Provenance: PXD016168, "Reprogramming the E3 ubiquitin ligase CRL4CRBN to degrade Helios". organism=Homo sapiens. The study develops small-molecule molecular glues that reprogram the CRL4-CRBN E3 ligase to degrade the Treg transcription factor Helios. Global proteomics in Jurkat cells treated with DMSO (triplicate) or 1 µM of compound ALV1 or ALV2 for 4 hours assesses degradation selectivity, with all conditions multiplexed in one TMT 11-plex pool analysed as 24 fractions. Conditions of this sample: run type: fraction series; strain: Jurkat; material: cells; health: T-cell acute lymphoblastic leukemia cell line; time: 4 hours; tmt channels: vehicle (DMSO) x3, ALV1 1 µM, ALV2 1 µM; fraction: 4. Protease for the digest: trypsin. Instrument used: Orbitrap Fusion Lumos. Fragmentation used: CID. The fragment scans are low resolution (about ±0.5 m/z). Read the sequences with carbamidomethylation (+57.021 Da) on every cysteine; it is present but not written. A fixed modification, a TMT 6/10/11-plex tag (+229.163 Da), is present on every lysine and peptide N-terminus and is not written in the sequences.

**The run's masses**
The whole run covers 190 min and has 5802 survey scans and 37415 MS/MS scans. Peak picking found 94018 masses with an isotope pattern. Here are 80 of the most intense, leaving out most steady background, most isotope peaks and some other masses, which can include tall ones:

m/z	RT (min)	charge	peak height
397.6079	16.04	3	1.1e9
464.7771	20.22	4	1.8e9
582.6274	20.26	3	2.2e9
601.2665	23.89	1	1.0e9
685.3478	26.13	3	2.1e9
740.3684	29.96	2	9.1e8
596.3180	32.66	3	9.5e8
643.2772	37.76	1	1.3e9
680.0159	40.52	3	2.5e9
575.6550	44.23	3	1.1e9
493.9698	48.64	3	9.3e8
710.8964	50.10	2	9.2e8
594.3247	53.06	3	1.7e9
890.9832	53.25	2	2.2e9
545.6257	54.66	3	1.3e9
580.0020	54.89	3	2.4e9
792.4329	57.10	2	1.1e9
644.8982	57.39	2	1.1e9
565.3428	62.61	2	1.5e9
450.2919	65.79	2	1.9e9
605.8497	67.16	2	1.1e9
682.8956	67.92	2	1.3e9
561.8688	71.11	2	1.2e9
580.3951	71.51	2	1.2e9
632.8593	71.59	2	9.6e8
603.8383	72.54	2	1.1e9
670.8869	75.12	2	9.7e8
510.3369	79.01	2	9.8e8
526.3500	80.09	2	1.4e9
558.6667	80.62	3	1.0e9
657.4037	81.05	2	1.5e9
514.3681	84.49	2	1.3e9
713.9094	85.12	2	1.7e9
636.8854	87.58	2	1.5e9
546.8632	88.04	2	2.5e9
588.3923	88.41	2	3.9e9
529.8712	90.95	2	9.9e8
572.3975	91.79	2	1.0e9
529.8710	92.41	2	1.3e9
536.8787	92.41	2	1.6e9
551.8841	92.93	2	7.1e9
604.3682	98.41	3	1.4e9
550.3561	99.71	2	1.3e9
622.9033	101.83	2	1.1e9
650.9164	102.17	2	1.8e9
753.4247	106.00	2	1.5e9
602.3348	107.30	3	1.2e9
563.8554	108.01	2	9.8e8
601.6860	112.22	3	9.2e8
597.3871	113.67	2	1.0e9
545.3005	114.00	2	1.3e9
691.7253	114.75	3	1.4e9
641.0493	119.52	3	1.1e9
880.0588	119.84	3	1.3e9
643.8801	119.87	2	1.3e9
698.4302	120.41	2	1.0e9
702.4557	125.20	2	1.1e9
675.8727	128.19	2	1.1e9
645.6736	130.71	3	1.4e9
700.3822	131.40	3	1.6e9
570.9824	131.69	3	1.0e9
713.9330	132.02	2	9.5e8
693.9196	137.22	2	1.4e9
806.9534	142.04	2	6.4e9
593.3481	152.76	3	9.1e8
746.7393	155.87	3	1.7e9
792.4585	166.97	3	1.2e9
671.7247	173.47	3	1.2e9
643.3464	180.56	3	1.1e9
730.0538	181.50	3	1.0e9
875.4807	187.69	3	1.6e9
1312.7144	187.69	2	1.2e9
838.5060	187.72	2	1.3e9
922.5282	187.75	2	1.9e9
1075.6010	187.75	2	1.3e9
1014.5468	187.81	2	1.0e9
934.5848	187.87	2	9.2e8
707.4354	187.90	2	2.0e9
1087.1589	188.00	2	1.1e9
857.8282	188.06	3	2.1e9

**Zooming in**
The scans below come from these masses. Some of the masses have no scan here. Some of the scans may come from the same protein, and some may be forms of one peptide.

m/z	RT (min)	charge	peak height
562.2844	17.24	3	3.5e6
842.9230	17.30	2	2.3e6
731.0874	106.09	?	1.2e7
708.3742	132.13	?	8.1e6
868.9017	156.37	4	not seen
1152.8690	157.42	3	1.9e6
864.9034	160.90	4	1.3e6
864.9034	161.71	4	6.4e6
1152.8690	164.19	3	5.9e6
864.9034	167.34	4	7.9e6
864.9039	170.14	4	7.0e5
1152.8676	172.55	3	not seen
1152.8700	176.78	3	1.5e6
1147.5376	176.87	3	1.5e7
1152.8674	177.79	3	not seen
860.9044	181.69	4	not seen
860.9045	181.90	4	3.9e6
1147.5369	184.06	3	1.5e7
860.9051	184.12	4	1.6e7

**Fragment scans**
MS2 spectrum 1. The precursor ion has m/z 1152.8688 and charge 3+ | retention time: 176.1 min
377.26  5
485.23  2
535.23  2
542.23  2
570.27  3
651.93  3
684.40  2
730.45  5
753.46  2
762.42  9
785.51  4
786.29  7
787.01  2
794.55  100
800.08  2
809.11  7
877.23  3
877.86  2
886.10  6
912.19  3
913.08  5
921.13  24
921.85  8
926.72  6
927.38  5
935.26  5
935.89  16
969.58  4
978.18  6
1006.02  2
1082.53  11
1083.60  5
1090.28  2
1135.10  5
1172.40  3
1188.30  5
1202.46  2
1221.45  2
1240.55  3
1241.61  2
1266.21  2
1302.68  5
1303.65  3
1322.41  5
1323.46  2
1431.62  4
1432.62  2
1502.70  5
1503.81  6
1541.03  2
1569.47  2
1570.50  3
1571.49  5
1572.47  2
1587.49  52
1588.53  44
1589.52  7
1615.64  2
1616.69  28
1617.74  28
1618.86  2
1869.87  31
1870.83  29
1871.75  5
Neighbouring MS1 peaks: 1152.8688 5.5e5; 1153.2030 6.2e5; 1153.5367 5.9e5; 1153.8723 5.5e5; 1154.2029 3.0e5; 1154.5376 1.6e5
Putative peptide: FPPLGGGGGIGYEANPGVPPATMSGSM(+15.99)M(+15.99)GSDMR
Confidence: very low
Not ruled out: FPPLGGGGGIGYEANPGVPPATMSGSM(+15.99)MGSDM(+15.99)R (very low); FPPLGGGGGIGYEANPGVPPATMSGSMM(+15.99)GSDM(+15.99)R (very low); FPPLGGGGGIGYEANPGVPPATM(+15.99)SGSM(+15.99)MGSDMR (very low)
Source protein: Splicing factor, proline- and glutamine-rich (SFPQ, P23246), if the peptide is right
Fragment annotation, taking the likeliest candidate:
b(1) 377.26
b(4) 684.40
y(15)++ 794.55
b(17)++ 886.10
y(18)++ 921.13
b(18)++ 935.89
b(9) 969.58
b(10) 1082.53
b(10) iso1 1083.60
y(10) 1090.28
y(11) 1221.45
b(12) 1302.68
b(12) iso1 1303.65
y(12) 1322.41
y(12) iso1 1323.46
b(13) 1431.62
b(13) iso1 1432.62
b(14) 1502.70
y(15)-H2O 1569.47
y(15)-NH3 1570.50
y(15) 1587.49
y(15) iso1 1588.53
b(15) 1616.69
b(15) iso1 1617.74
b(18) 1869.87
b(18) iso1 1870.83

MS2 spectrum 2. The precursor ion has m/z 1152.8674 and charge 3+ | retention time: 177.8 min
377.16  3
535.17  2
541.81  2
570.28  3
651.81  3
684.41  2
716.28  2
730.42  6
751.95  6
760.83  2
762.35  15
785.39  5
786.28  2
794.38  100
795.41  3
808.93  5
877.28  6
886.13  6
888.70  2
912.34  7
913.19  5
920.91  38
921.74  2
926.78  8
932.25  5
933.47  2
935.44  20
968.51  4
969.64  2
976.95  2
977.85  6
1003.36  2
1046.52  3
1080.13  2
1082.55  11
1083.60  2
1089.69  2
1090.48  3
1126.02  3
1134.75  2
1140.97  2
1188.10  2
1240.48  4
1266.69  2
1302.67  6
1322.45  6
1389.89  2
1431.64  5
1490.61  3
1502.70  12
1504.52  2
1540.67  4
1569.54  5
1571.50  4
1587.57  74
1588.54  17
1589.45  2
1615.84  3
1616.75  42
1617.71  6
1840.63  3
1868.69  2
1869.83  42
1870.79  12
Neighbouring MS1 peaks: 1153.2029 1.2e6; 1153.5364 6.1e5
Putative peptide: FPPLGGGGGIGYEANPGVPPATMSGSM(+15.99)MGSDM(+15.99)R
Confidence: very low
Not ruled out: FPPLGGGGGIGYEANPGVPPATMSGSM(+15.99)M(+15.99)GSDMR (very low); FPPLGGGGGIGYEANPGVPPATMSGSMM(+15.99)GSDM(+15.99)R (very low)
Source protein: Splicing factor, proline- and glutamine-rich (SFPQ, P23246)
Fragment annotation, taking the likeliest candidate:
b(1) 377.16
b(4) 684.41
y(15)++ 794.38
b(17)++ 886.13
y(18)++ 920.91
b(18)-H2O++ or b(18)-NH3++ 926.78
b(18)++ 935.44
y(19)++ 977.85
y(9) 1003.36
b(10) 1082.55
b(10) iso1 1083.60
y(23)++ 1188.10
b(12) 1302.67
y(12) 1322.45
b(13) 1431.64
y(14) 1490.61
b(14) 1502.70
y(32)++ 1540.67
y(15)-H2O 1569.54
y(15) 1587.57
y(15) iso1 1588.54
b(15) 1616.75
b(15) iso1 1617.71
y(18) 1840.63
b(18) 1869.83
b(18) iso1 1870.79

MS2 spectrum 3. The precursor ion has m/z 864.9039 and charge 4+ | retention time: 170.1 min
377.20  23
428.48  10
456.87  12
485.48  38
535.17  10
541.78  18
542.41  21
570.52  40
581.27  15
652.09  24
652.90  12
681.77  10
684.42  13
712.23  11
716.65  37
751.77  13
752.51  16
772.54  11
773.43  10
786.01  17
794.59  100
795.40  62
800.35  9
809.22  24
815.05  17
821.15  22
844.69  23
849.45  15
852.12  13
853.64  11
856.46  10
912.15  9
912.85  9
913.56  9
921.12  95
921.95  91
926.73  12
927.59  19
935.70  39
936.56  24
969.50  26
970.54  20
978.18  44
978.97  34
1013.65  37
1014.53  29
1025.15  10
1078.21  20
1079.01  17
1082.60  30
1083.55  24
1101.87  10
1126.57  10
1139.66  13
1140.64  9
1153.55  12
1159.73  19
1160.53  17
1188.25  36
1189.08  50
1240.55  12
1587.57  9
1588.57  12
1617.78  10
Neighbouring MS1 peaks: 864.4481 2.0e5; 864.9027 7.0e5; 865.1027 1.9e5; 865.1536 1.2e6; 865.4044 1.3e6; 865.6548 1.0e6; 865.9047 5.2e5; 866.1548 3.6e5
Putative peptide: FPPLGGGGGIGYEANPGVPPATM(+15.99)SGSMMGSDM(+15.99)R
Confidence: low
Not ruled out: FPPLGGGGGIGYEANPGVPPATMSGSM(+15.99)MGSDM(+15.99)R (very low); FPPLGGGGGIGYEANPGVPPATM(+15.99)SGSMM(+15.99)GSDMR (very low)
Source protein: Splicing factor, proline- and glutamine-rich (SFPQ, P23246), if the peptide is right
Fragment annotation, taking the likeliest candidate:
b(1) 377.20
b(9)++ 485.48
b(11)++ 570.52
y(5) 581.27
b(4) 684.42
y(6) 712.23
b(13)++ 716.65
y(15)++ 794.59
y(18)++ 921.12
b(18)-H2O++ 926.73
b(18)++ 935.70
b(9) 969.50
y(19)++ 978.18
y(20)++ 1013.65
y(21)++ 1078.21
b(10) 1082.60
b(10) iso1 1083.55
b(11) 1139.66
b(11) iso1 1140.64
y(22)++ 1159.73
y(23)++ 1188.25
y(15) 1587.57

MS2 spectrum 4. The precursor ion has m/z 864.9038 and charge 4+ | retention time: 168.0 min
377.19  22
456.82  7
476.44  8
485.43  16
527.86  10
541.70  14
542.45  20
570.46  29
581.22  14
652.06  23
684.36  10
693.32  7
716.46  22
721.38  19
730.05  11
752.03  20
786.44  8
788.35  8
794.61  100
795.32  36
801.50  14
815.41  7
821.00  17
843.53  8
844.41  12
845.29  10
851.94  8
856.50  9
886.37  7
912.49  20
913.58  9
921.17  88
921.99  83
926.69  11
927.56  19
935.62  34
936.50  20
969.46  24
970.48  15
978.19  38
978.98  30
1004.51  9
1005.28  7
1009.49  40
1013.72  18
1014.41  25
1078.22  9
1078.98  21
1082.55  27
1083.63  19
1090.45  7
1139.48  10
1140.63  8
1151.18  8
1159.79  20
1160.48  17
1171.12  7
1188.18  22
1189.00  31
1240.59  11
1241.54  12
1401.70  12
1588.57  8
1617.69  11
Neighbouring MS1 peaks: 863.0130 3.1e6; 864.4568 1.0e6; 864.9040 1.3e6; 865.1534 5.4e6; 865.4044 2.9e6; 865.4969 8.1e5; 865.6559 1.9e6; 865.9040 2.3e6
Putative peptide: FPPLGGGGGIGYEANPGVPPATM(+15.99)SGSMMGSDM(+15.99)R
Confidence: very low
Not ruled out: FPPLGGGGGIGYEANPGVPPATMSGSMM(+15.99)GSDM(+15.99)R (very low); FPPLGGGGGIGYEANPGVPPATMSGSM(+15.99)MGSDM(+15.99)R (very low); FPPLGGGGGIGYEANPGVPPATMSGSM(+15.99)M(+15.99)GSDMR (very low)
Source protein: Splicing factor, proline- and glutamine-rich (SFPQ, P23246), if the peptide is right
Fragment annotation, taking the likeliest candidate:
b(1) 377.19
b(11)++ 570.46
y(5) 581.22
b(4) 684.36
b(13)++ 716.46
b(14)++ 752.03
y(15)++ 794.61
b(17)++ 886.37
b(8) 912.49
b(8) iso1 913.58
y(18)++ 921.17
b(18)-H2O++ 926.69
b(18)++ 935.62
b(9) 969.46
b(9) iso1 970.48
y(19)++ 978.19
y(20)-H2O++ 1004.51
y(20)++ 1013.72
y(21)++ 1078.22
b(10) 1082.55
b(10) iso1 1083.63
b(11) 1139.48
b(11) iso1 1140.63
y(22)++ 1159.79
y(23)++ 1188.18

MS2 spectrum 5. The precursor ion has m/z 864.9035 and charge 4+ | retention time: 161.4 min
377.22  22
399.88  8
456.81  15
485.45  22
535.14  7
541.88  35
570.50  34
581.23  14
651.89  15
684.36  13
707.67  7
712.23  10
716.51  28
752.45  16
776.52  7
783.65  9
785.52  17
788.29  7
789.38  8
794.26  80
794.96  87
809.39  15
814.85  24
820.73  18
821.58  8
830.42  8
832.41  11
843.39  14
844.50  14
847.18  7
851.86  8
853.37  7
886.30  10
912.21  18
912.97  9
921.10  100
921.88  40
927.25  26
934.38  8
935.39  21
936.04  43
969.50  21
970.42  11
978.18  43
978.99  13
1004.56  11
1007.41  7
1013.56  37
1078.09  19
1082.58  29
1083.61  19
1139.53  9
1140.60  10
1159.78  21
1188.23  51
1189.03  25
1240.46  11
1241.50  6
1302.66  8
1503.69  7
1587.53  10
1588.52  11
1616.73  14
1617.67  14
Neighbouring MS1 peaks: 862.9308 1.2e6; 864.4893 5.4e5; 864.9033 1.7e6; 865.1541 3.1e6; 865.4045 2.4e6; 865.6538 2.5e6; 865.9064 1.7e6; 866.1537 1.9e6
Putative peptide: FPPLGGGGGIGYEANPGVPPATM(+15.99)SGSMMGSDM(+15.99)R
Confidence: moderate
Not ruled out: FPPLGGGGGIGYEANPGVPPATM(+15.99)SGSMM(+15.99)GSDMR (very low)
Source protein: Splicing factor, proline- and glutamine-rich (SFPQ, P23246)
Fragment annotation, taking the likeliest candidate:
b(1) 377.22
b(6)++ 399.88
b(10)++ 541.88
b(11)++ 570.50
y(5) 581.23
b(4) 684.36
y(6) 712.23
b(13)++ 716.51
y(15)++ 794.26
y(7) 843.39
b(17)++ 886.30
y(18)++ 921.10
b(18)++ 935.39
b(9) 969.50
b(9) iso1 970.42
y(19)++ 978.18
y(20)-H2O++ 1004.56
y(20)++ 1013.56
y(21)++ 1078.09
b(10) 1082.58
b(10) iso1 1083.61
b(11) 1139.53
y(22)++ 1159.78
y(23)++ 1188.23
b(12) 1302.66
y(15) 1587.53
y(15) iso1 1588.52
b(15) 1616.73
b(15) iso1 1617.67

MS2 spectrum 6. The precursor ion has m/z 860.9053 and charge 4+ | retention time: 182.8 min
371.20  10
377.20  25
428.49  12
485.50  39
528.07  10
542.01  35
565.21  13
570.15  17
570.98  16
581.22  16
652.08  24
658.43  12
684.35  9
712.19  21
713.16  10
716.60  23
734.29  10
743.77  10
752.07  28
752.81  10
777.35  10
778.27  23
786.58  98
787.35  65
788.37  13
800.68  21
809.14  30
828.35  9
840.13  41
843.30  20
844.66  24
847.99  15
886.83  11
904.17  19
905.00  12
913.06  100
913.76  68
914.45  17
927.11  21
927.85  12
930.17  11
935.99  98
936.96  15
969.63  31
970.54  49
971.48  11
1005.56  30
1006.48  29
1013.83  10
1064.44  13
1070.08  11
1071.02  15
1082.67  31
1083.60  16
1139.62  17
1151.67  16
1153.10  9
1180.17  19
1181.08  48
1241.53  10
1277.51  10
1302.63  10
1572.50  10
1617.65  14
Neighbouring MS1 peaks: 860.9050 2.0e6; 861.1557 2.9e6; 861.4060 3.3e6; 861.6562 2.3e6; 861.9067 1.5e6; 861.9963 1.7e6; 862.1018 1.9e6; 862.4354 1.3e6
Putative peptide: FPPLGGGGGIGYEANPGVPPATMSGSMM(+15.99)GSDMR
Confidence: low
Not ruled out: FPPLGGGGGIGYEANPGVPPATMSGSMMGSDM(+15.99)R (low); FPPLGGGGGIGYEANPGVPPATM(+15.99)SGSMMGSDMR (very low)
Source protein: Splicing factor, proline- and glutamine-rich (SFPQ, P23246)
Fragment annotation, taking the likeliest candidate:
b(1) 377.20
b(9)++ 485.50
b(10)++ 542.01
y(5) 565.21
b(4) 684.35
y(6) 712.19
y(6) iso1 713.16
y(15)++ 786.58
y(7) 843.30
y(18)++ 913.06
y(8) 930.17
b(18)++ 935.99
b(9) 969.63
y(20)++ 1005.56
y(21)++ 1070.08
b(10) 1082.67
b(10) iso1 1083.60
b(11) 1139.62
y(22)++ 1151.67
y(23)++ 1180.17
b(12) 1302.63

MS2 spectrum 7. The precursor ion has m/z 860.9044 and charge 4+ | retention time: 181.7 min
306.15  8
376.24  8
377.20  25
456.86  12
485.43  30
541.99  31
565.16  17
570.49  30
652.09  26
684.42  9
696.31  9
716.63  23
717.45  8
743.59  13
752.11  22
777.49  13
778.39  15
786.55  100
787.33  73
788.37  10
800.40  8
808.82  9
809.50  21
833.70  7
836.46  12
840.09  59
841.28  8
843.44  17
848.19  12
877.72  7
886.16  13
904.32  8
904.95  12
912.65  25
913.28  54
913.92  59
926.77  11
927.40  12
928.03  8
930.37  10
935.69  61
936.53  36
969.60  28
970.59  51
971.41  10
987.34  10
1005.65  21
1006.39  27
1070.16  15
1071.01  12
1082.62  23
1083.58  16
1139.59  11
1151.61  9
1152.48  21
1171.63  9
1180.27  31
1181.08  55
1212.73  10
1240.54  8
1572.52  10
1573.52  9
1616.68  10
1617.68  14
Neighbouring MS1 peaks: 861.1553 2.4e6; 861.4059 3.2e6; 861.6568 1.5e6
Putative peptide: FPPLGGGGGIGYEANPGVPPATMSGSM(+15.99)MGSDMR
Confidence: moderate
Not ruled out: FPPLGGGGGIGYEANPGVPPATMSGSMM(+15.99)GSDMR (very low); FPPLGGGGGIGYEANPGVPPATM(+15.99)SGSMMGSDMR (very low)
Source protein: Splicing factor, proline- and glutamine-rich (SFPQ, P23246)
Fragment annotation, taking the likeliest candidate:
y(2) 306.15
b(1) 377.20
b(10)++ 541.99
y(5) 565.16
b(11)++ 570.49
b(12)++ 652.09
b(4) 684.42
y(6) 696.31
b(14)++ 752.11
y(15)++ 786.55
y(7) 843.44
b(17)++ 886.16
b(8) 912.65
y(18)++ 913.28
b(18)-H2O++ 926.77
y(8) 930.37
b(18)++ 935.69
b(9) 969.60
y(9) 987.34
y(20)++ 1005.65
y(21)++ 1070.16
b(10) 1082.62
b(10) iso1 1083.58
b(11) 1139.59
y(22)++ 1151.61
y(23)++ 1180.27
b(15) 1616.68

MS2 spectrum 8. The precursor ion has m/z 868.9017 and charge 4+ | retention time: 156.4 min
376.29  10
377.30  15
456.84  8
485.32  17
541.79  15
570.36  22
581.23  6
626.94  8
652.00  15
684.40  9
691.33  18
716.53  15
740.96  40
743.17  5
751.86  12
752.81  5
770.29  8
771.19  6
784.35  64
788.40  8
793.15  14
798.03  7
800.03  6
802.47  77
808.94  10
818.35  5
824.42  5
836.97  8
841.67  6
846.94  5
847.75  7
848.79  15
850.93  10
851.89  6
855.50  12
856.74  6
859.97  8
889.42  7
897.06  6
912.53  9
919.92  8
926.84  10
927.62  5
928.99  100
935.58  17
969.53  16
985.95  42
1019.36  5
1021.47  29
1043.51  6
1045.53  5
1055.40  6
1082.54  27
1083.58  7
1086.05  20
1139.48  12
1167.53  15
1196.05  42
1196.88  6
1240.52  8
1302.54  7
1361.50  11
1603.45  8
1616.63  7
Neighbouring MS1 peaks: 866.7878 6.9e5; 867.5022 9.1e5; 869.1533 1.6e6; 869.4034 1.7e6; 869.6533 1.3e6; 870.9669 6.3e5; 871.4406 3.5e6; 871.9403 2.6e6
Putative peptide: FPPLGGGGGIGYEANPGVPPATMSGSMM(+31.99)GSDM(+15.99)R
Confidence: very low
Not ruled out: FPPLGGGGGIGYEANPGVPPATMSGSM(+31.99)MGSDM(+15.99)R (very low); FPPLGGGGGIGYEANPGVPPATMSGSM(+31.99)M(+15.99)GSDMR (very low); FPPLGGGGGIGYEANPGVPPATM(+31.99)SGSMMGSDM(+15.99)R (very low)
Source protein: Splicing factor, proline- and glutamine-rich (SFPQ, P23246)
Fragment annotation, taking the likeliest candidate:
b(1) 377.30
b(9)++ 485.32
b(10)++ 541.79
b(11)++ 570.36
y(5) 581.23
b(12)++ 652.00
b(4) 684.40
b(13)++ 716.53
b(14)++ 751.86
y(15)++ 802.47
b(15)++ 808.94
b(7) 855.50
b(8) 912.53
y(18)-H2O++ 919.92
y(18)++ 928.99
b(18)++ 935.58
b(9) 969.53
y(19)++ 985.95
y(9) 1019.36
y(20)++ 1021.47
b(10) 1082.54
b(10) iso1 1083.58
y(21)++ 1086.05
b(11) 1139.48
y(22)++ 1167.53
y(23)++ 1196.05
b(12) 1302.54
y(15) 1603.45
b(15) 1616.63

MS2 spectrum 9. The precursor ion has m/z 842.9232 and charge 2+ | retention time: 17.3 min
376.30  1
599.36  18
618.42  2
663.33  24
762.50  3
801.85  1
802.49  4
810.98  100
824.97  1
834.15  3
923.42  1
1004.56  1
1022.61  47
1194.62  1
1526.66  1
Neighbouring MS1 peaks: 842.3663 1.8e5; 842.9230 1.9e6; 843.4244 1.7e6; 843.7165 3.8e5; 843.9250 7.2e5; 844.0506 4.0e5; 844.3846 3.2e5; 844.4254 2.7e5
Putative peptide: NM(+15.99)GDPYGSGGQK
Confidence: high
Not ruled out: none found
Source protein: Splicing factor, proline- and glutamine-rich (SFPQ, P23246)
Fragment annotation:
y(1) 376.30
y(4) 618.42
b(4) 663.33
y(6) 762.50
precursor-H2O++ 834.15
b(6) 923.42
y(8)-H2O 1004.56
y(8) 1022.61
y(10) 1194.62

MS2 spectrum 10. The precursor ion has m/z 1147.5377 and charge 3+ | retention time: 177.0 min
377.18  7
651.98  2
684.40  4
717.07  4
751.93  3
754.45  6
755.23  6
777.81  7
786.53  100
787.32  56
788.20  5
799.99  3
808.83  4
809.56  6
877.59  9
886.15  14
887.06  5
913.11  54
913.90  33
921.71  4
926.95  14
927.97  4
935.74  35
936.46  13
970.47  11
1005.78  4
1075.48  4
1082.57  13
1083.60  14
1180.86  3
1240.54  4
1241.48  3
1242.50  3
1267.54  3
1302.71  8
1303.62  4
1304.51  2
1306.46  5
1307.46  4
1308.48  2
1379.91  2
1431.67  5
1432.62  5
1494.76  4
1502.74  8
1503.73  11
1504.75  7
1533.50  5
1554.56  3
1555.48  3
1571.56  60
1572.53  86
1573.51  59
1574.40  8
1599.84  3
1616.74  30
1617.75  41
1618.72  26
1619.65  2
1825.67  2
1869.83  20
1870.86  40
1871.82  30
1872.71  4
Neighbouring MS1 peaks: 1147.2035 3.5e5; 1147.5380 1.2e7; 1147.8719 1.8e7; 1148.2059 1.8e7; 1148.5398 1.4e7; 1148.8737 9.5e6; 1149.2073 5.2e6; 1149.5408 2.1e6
Putative peptide: FPPLGGGGGIGYEANPGVPPATM(+15.99)SGSMMGSDMR
Confidence: low
Not ruled out: FPPLGGGGGIGYEANPGVPPATMSGSM(+15.99)MGSDMR (very low); FPPLGGGGGIGYEANPGVPPATMSGSMM(+15.99)GSDMR (very low); FPPLGGGGGIGYEANPGVPPATMSGSMMGSDM(+15.99)R (very low)
Source protein: Splicing factor, proline- and glutamine-rich (SFPQ, P23246)
Fragment annotation, taking the likeliest candidate:
b(1) 377.18
b(4) 684.40
y(15)++ 786.53
b(17)++ 886.15
y(18)++ 913.11
b(18)-H2O++ or b(18)-NH3++ 926.95
b(18)++ 935.74
b(10) 1082.57
b(12) 1302.71
b(12) iso1 1303.62
y(12) 1306.46
y(12) iso1 1307.46
b(13) 1431.67
b(13) iso1 1432.62
b(14) 1502.74
y(15)-NH3 1554.56
y(15)-NH3 iso1 1555.48
y(15) 1571.56
b(15) 1616.74
b(18) 1869.83

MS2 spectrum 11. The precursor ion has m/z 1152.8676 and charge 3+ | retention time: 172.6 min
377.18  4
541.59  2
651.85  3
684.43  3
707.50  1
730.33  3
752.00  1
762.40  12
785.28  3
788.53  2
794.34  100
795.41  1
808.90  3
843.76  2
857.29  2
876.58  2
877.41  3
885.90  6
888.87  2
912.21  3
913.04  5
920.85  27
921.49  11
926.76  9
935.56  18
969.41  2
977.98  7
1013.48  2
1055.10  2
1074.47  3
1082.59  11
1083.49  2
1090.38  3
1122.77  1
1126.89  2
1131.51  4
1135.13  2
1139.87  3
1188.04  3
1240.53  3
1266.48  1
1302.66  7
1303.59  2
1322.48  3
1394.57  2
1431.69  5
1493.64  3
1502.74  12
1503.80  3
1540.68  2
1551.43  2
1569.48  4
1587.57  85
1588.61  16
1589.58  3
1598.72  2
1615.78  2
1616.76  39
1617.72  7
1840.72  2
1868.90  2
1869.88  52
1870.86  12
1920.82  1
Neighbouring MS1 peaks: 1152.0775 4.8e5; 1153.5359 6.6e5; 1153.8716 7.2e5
Putative peptide: FPPLGGGGGIGYEANPGVPPATMSGSM(+15.99)MGSDM(+15.99)R
Confidence: very low
Not ruled out: FPPLGGGGGIGYEANPGVPPATMSGSM(+15.99)M(+15.99)GSDMR (very low); FPPLGGGGGIGYEANPGVPPATMSGSMM(+15.99)GSDM(+15.99)R (very low); FPPLGGGGGIGYEANPGVPPATM(+15.99)SGSMMGSDM(+15.99)R (very low)
Source protein: Splicing factor, proline- and glutamine-rich (SFPQ, P23246), if the peptide is right
Fragment annotation, taking the likeliest candidate:
b(1) 377.18
b(12)++ 651.85
b(4) 684.43
y(15)++ 794.34
b(15)++ 808.90
b(16)++ 857.29
b(17)++ 885.90
y(18)++ 920.85
b(18)-H2O++ 926.76
b(18)++ 935.56
y(19)++ 977.98
y(20)++ 1013.48
b(10) 1082.59
b(10) iso1 1083.49
y(10) 1090.38
y(23)++ 1188.04
b(12) 1302.66
b(12) iso1 1303.59
y(12) 1322.48
b(13) 1431.69
b(14) 1502.74
b(14) iso1 1503.80
y(32)++ 1540.68
y(15)-H2O 1569.48
y(15) 1587.57
y(15) iso1 1588.61
b(15)-H2O 1598.72
b(15) 1616.76
b(15) iso1 1617.72
y(18) 1840.72
b(18) 1869.88
b(18) iso1 1870.86

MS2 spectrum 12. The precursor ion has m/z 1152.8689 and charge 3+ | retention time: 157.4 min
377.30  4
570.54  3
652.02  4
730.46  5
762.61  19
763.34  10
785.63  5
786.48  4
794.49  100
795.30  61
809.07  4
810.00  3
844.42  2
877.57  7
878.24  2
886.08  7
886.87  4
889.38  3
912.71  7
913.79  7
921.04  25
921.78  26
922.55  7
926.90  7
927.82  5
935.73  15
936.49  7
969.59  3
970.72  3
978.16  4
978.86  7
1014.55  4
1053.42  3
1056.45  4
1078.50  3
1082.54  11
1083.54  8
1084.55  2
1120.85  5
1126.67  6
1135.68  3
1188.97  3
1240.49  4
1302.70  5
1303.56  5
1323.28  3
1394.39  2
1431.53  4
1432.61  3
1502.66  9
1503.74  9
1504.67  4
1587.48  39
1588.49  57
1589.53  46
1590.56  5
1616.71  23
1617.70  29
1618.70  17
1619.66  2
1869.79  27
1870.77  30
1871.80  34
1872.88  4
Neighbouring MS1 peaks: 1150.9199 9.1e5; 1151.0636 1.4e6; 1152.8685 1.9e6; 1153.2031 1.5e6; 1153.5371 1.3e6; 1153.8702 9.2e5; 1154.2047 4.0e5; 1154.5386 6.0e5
Putative peptide: FPPLGGGGGIGYEANPGVPPATM(+15.99)SGSM(+15.99)MGSDMR
Confidence: very low
Not ruled out: FPPLGGGGGIGYEANPGVPPATM(+15.99)SGSMM(+15.99)GSDMR (very low); FPPLGGGGGIGYEANPGVPPATM(+15.99)SGSMMGSDM(+15.99)R (very low); FPPLGGGGGIGYEANPGVPPATMSGSM(+15.99)M(+15.99)GSDMR (very low)
Source protein: Splicing factor, proline- and glutamine-rich (SFPQ, P23246), if the peptide is right
Fragment annotation, taking the likeliest candidate:
y(15)++ 794.49
b(17)++ 886.08
y(18)++ 921.04
b(18)++ 935.73
b(10) 1082.54
b(10) iso1 1083.54
b(12) 1302.70
b(13) 1431.53
b(13) iso1 1432.61
b(14) 1502.66
b(14) iso1 1503.74
y(15) 1587.48
b(15) 1616.71
b(15) iso1 1617.70
b(18) 1869.79
b(18) iso1 1870.77

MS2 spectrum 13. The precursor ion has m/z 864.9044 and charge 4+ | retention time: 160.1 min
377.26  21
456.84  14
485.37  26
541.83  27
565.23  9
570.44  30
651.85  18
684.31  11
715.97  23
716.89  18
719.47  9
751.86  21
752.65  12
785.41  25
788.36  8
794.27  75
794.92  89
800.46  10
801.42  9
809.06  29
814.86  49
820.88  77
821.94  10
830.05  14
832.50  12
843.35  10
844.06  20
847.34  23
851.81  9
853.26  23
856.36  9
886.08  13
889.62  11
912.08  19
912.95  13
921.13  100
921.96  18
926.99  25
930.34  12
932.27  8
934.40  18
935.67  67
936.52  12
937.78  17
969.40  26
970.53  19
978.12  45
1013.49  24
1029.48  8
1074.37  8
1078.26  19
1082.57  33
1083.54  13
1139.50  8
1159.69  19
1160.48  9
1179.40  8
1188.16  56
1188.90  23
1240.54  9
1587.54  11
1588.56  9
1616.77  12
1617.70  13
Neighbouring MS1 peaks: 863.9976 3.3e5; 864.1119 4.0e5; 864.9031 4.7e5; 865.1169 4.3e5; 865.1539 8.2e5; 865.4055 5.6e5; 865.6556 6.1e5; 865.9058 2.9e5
Putative peptide: FPPLGGGGGIGYEANPGVPPATM(+15.99)SGSMM(+15.99)GSDMR
Confidence: low
Not ruled out: FPPLGGGGGIGYEANPGVPPATM(+15.99)SGSM(+15.99)MGSDMR (very low); FPPLGGGGGIGYEANPGVPPATM(+15.99)SGSMMGSDM(+15.99)R (very low)
Source protein: Splicing factor, proline- and glutamine-rich (SFPQ, P23246)
Fragment annotation, taking the likeliest candidate:
b(1) 377.26
y(5) 565.23
b(11)++ 570.44
b(4) 684.31
y(15)++ 794.27
y(7) 843.35
y(16)++ 844.06
b(17)++ 886.08
y(18)++ 921.13
y(8) 930.34
b(18)++ 935.67
y(19)++ 978.12
y(20)++ 1013.49
y(10) 1074.37
y(21)++ 1078.26
b(10) 1082.57
b(10) iso1 1083.54
b(11) 1139.50
y(22)++ 1159.69
y(23)++ 1188.16
y(15) 1587.54
y(15) iso1 1588.56
b(15) 1616.77
b(15) iso1 1617.70

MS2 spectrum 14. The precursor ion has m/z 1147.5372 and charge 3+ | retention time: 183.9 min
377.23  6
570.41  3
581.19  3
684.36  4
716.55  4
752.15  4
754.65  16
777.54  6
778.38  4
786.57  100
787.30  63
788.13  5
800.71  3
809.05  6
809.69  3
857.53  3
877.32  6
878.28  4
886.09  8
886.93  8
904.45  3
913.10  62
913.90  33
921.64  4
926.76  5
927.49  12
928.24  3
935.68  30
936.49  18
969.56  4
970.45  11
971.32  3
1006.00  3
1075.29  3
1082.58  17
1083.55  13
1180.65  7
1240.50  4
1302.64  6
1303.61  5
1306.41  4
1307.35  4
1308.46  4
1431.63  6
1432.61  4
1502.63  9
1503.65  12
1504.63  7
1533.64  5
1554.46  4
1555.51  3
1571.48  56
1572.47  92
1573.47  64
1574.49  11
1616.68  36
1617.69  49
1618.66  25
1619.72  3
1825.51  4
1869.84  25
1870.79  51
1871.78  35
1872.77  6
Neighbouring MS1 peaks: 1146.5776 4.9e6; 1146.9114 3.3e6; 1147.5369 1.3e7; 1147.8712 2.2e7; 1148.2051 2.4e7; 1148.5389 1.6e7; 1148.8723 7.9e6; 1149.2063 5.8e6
Putative peptide: FPPLGGGGGIGYEANPGVPPATM(+15.99)SGSMMGSDMR
Confidence: low
Not ruled out: FPPLGGGGGIGYEANPGVPPATMSGSMMGSDM(+15.99)R (very low); FPPLGGGGGIGYEANPGVPPATMSGSM(+15.99)MGSDMR (very low); FPPLGGGGGIGYEANPGVPPATMSGSMM(+15.99)GSDMR (very low)
Source protein: Splicing factor, proline- and glutamine-rich (SFPQ, P23246)
Fragment annotation, taking the likeliest candidate:
b(1) 377.23
b(4) 684.36
y(15)++ 786.57
b(16)++ 857.53
y(18)++ 913.10
b(18)++ 935.68
b(10) 1082.58
b(10) iso1 1083.55
b(12) 1302.64
b(12) iso1 1303.61
y(12) 1306.41
b(13) 1431.63
b(13) iso1 1432.61
b(14) 1502.63
y(15)-NH3 1554.46
y(15)-NH3 iso1 1555.51
y(15) 1571.48
b(15) 1616.68
b(18) 1869.84

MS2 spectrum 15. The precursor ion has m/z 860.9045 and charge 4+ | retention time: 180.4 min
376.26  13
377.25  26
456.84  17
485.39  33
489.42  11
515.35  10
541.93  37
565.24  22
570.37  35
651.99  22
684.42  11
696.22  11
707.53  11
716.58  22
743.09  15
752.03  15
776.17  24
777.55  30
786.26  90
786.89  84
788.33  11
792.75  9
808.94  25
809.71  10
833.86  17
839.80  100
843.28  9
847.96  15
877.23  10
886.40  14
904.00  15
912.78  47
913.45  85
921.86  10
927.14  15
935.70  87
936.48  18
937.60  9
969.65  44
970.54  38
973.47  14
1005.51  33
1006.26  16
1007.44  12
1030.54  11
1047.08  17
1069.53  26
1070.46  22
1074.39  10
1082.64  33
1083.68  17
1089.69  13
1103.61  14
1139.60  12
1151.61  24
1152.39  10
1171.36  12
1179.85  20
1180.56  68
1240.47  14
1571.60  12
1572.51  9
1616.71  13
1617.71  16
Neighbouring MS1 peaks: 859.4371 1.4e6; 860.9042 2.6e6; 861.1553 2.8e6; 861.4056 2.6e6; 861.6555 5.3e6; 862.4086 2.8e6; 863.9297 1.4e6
Putative peptide: FPPLGGGGGIGYEANPGVPPATMSGSM(+15.99)MGSDMR
Confidence: moderate
Not ruled out: FPPLGGGGGIGYEANPGVPPATMSGSMM(+15.99)GSDMR (very low)
Source protein: Splicing factor, proline- and glutamine-rich (SFPQ, P23246)
Fragment annotation, taking the likeliest candidate:
b(1) 377.25
b(9)++ 485.39
b(10)++ 541.93
y(5) 565.24
b(11)++ 570.37
b(12)++ 651.99
b(4) 684.42
y(6) 696.22
b(13)++ 716.58
b(14)++ 752.03
y(15)++ 786.26
y(7) 843.28
y(18)-H2O++ 904.00
y(18)++ 912.78
b(18)++ 935.70
b(9) 969.65
y(20)++ 1005.51
y(10) 1074.39
b(10) 1082.64
b(10) iso1 1083.68
b(11) 1139.60
y(22)++ 1151.61
y(15) 1571.60
y(15) iso1 1572.51
b(15) 1616.71
b(15) iso1 1617.71

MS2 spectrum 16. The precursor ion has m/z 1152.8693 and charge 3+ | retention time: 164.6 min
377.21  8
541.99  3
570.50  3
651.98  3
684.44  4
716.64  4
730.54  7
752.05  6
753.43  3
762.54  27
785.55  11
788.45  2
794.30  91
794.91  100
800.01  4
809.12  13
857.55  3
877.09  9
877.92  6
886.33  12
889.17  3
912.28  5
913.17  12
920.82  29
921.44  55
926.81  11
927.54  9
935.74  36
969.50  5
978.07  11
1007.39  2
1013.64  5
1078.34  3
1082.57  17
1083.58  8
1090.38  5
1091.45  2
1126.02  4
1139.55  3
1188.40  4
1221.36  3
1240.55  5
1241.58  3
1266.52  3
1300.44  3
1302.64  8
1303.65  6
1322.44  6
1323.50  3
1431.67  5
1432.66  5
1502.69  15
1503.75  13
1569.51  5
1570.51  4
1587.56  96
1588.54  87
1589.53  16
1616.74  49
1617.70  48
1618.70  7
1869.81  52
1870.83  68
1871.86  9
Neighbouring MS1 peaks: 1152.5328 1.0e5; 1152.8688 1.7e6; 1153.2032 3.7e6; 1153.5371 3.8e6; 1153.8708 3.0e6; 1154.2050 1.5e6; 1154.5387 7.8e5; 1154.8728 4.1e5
Putative peptide: FPPLGGGGGIGYEANPGVPPATMSGSM(+15.99)MGSDM(+15.99)R
Confidence: very low
Not ruled out: FPPLGGGGGIGYEANPGVPPATMSGSMM(+15.99)GSDM(+15.99)R (very low); FPPLGGGGGIGYEANPGVPPATMSGSM(+15.99)M(+15.99)GSDMR (very low); FPPLGGGGGIGYEANPGVPPATM(+15.99)SGSM(+15.99)MGSDMR (very low)
Source protein: Splicing factor, proline- and glutamine-rich (SFPQ, P23246), if the peptide is right
Fragment annotation, taking the likeliest candidate:
b(1) 377.21
b(4) 684.44
y(15)++ 794.30
b(15)++ 809.12
b(16)++ 857.55
b(17)-H2O++ 877.09
b(17)++ 886.33
y(18)++ 920.82
b(18)-H2O++ or b(18)-NH3++ 926.81
b(18)++ 935.74
b(9) 969.50
y(19)++ 978.07
y(20)++ 1013.64
y(21)++ 1078.34
b(10) 1082.57
b(10) iso1 1083.58
y(10) 1090.38
y(10) iso1 1091.45
b(11) 1139.55
y(23)++ 1188.40
y(11) 1221.36
b(12) 1302.64
b(12) iso1 1303.65
y(12) 1322.44
y(12) iso1 1323.50
b(13) 1431.67
b(13) iso1 1432.66
b(14) 1502.69
b(14) iso1 1503.75
y(15)-H2O 1569.51
y(15) 1587.56
y(15) iso1 1588.54
b(15) 1616.74
b(15) iso1 1617.70
b(18) 1869.81
b(18) iso1 1870.83

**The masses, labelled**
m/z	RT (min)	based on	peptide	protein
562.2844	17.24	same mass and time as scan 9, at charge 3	NM(+15.99)GDPYGSGGQK	SFPQ
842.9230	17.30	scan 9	NM(+15.99)GDPYGSGGQK	SFPQ
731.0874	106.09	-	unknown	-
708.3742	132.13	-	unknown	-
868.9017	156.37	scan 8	FPPLGGGGGIGYEANPGVPPATMSGSMM(+31.99)GSDM(+15.99)R (site uncertain)	SFPQ
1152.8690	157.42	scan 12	FPPLGGGGGIGYEANPGVPPATM(+15.99)SGSM(+15.99)MGSDMR (only a guess)	SFPQ, if the peptide is right
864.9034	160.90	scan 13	FPPLGGGGGIGYEANPGVPPATM(+15.99)SGSMM(+15.99)GSDMR (site uncertain)	SFPQ
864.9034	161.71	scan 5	FPPLGGGGGIGYEANPGVPPATM(+15.99)SGSMMGSDM(+15.99)R (site uncertain)	SFPQ
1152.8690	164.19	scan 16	FPPLGGGGGIGYEANPGVPPATMSGSM(+15.99)MGSDM(+15.99)R (only a guess)	SFPQ, if the peptide is right
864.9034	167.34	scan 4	FPPLGGGGGIGYEANPGVPPATM(+15.99)SGSMMGSDM(+15.99)R (only a guess)	SFPQ, if the peptide is right
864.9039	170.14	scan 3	FPPLGGGGGIGYEANPGVPPATM(+15.99)SGSMMGSDM(+15.99)R (uncertain)	SFPQ, if the peptide is right
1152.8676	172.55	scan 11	FPPLGGGGGIGYEANPGVPPATMSGSM(+15.99)MGSDM(+15.99)R (only a guess)	SFPQ, if the peptide is right
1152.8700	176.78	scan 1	FPPLGGGGGIGYEANPGVPPATMSGSM(+15.99)M(+15.99)GSDMR (only a guess)	SFPQ, if the peptide is right
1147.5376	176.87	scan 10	FPPLGGGGGIGYEANPGVPPATM(+15.99)SGSMMGSDMR (site uncertain)	SFPQ
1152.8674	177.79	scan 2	FPPLGGGGGIGYEANPGVPPATMSGSM(+15.99)MGSDM(+15.99)R (site uncertain)	SFPQ
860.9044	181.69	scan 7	FPPLGGGGGIGYEANPGVPPATMSGSM(+15.99)MGSDMR (site uncertain)	SFPQ
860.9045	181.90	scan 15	FPPLGGGGGIGYEANPGVPPATMSGSM(+15.99)MGSDMR (site uncertain)	SFPQ
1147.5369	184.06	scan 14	FPPLGGGGGIGYEANPGVPPATM(+15.99)SGSMMGSDMR (site uncertain)	SFPQ
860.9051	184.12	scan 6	FPPLGGGGGIGYEANPGVPPATMSGSMM(+15.99)GSDMR (site uncertain)	SFPQ

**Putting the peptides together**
- Scans 2, 5, 6, 7, 8, 9, 10, 13, 14 and 15: 2 peptides of Splicing factor, proline- and glutamine-rich (SFPQ, P23246). These scans cover residues 619-663 of its 707 residues. Scans 1, 3, 4, 11, 12 and 16 may belong here too.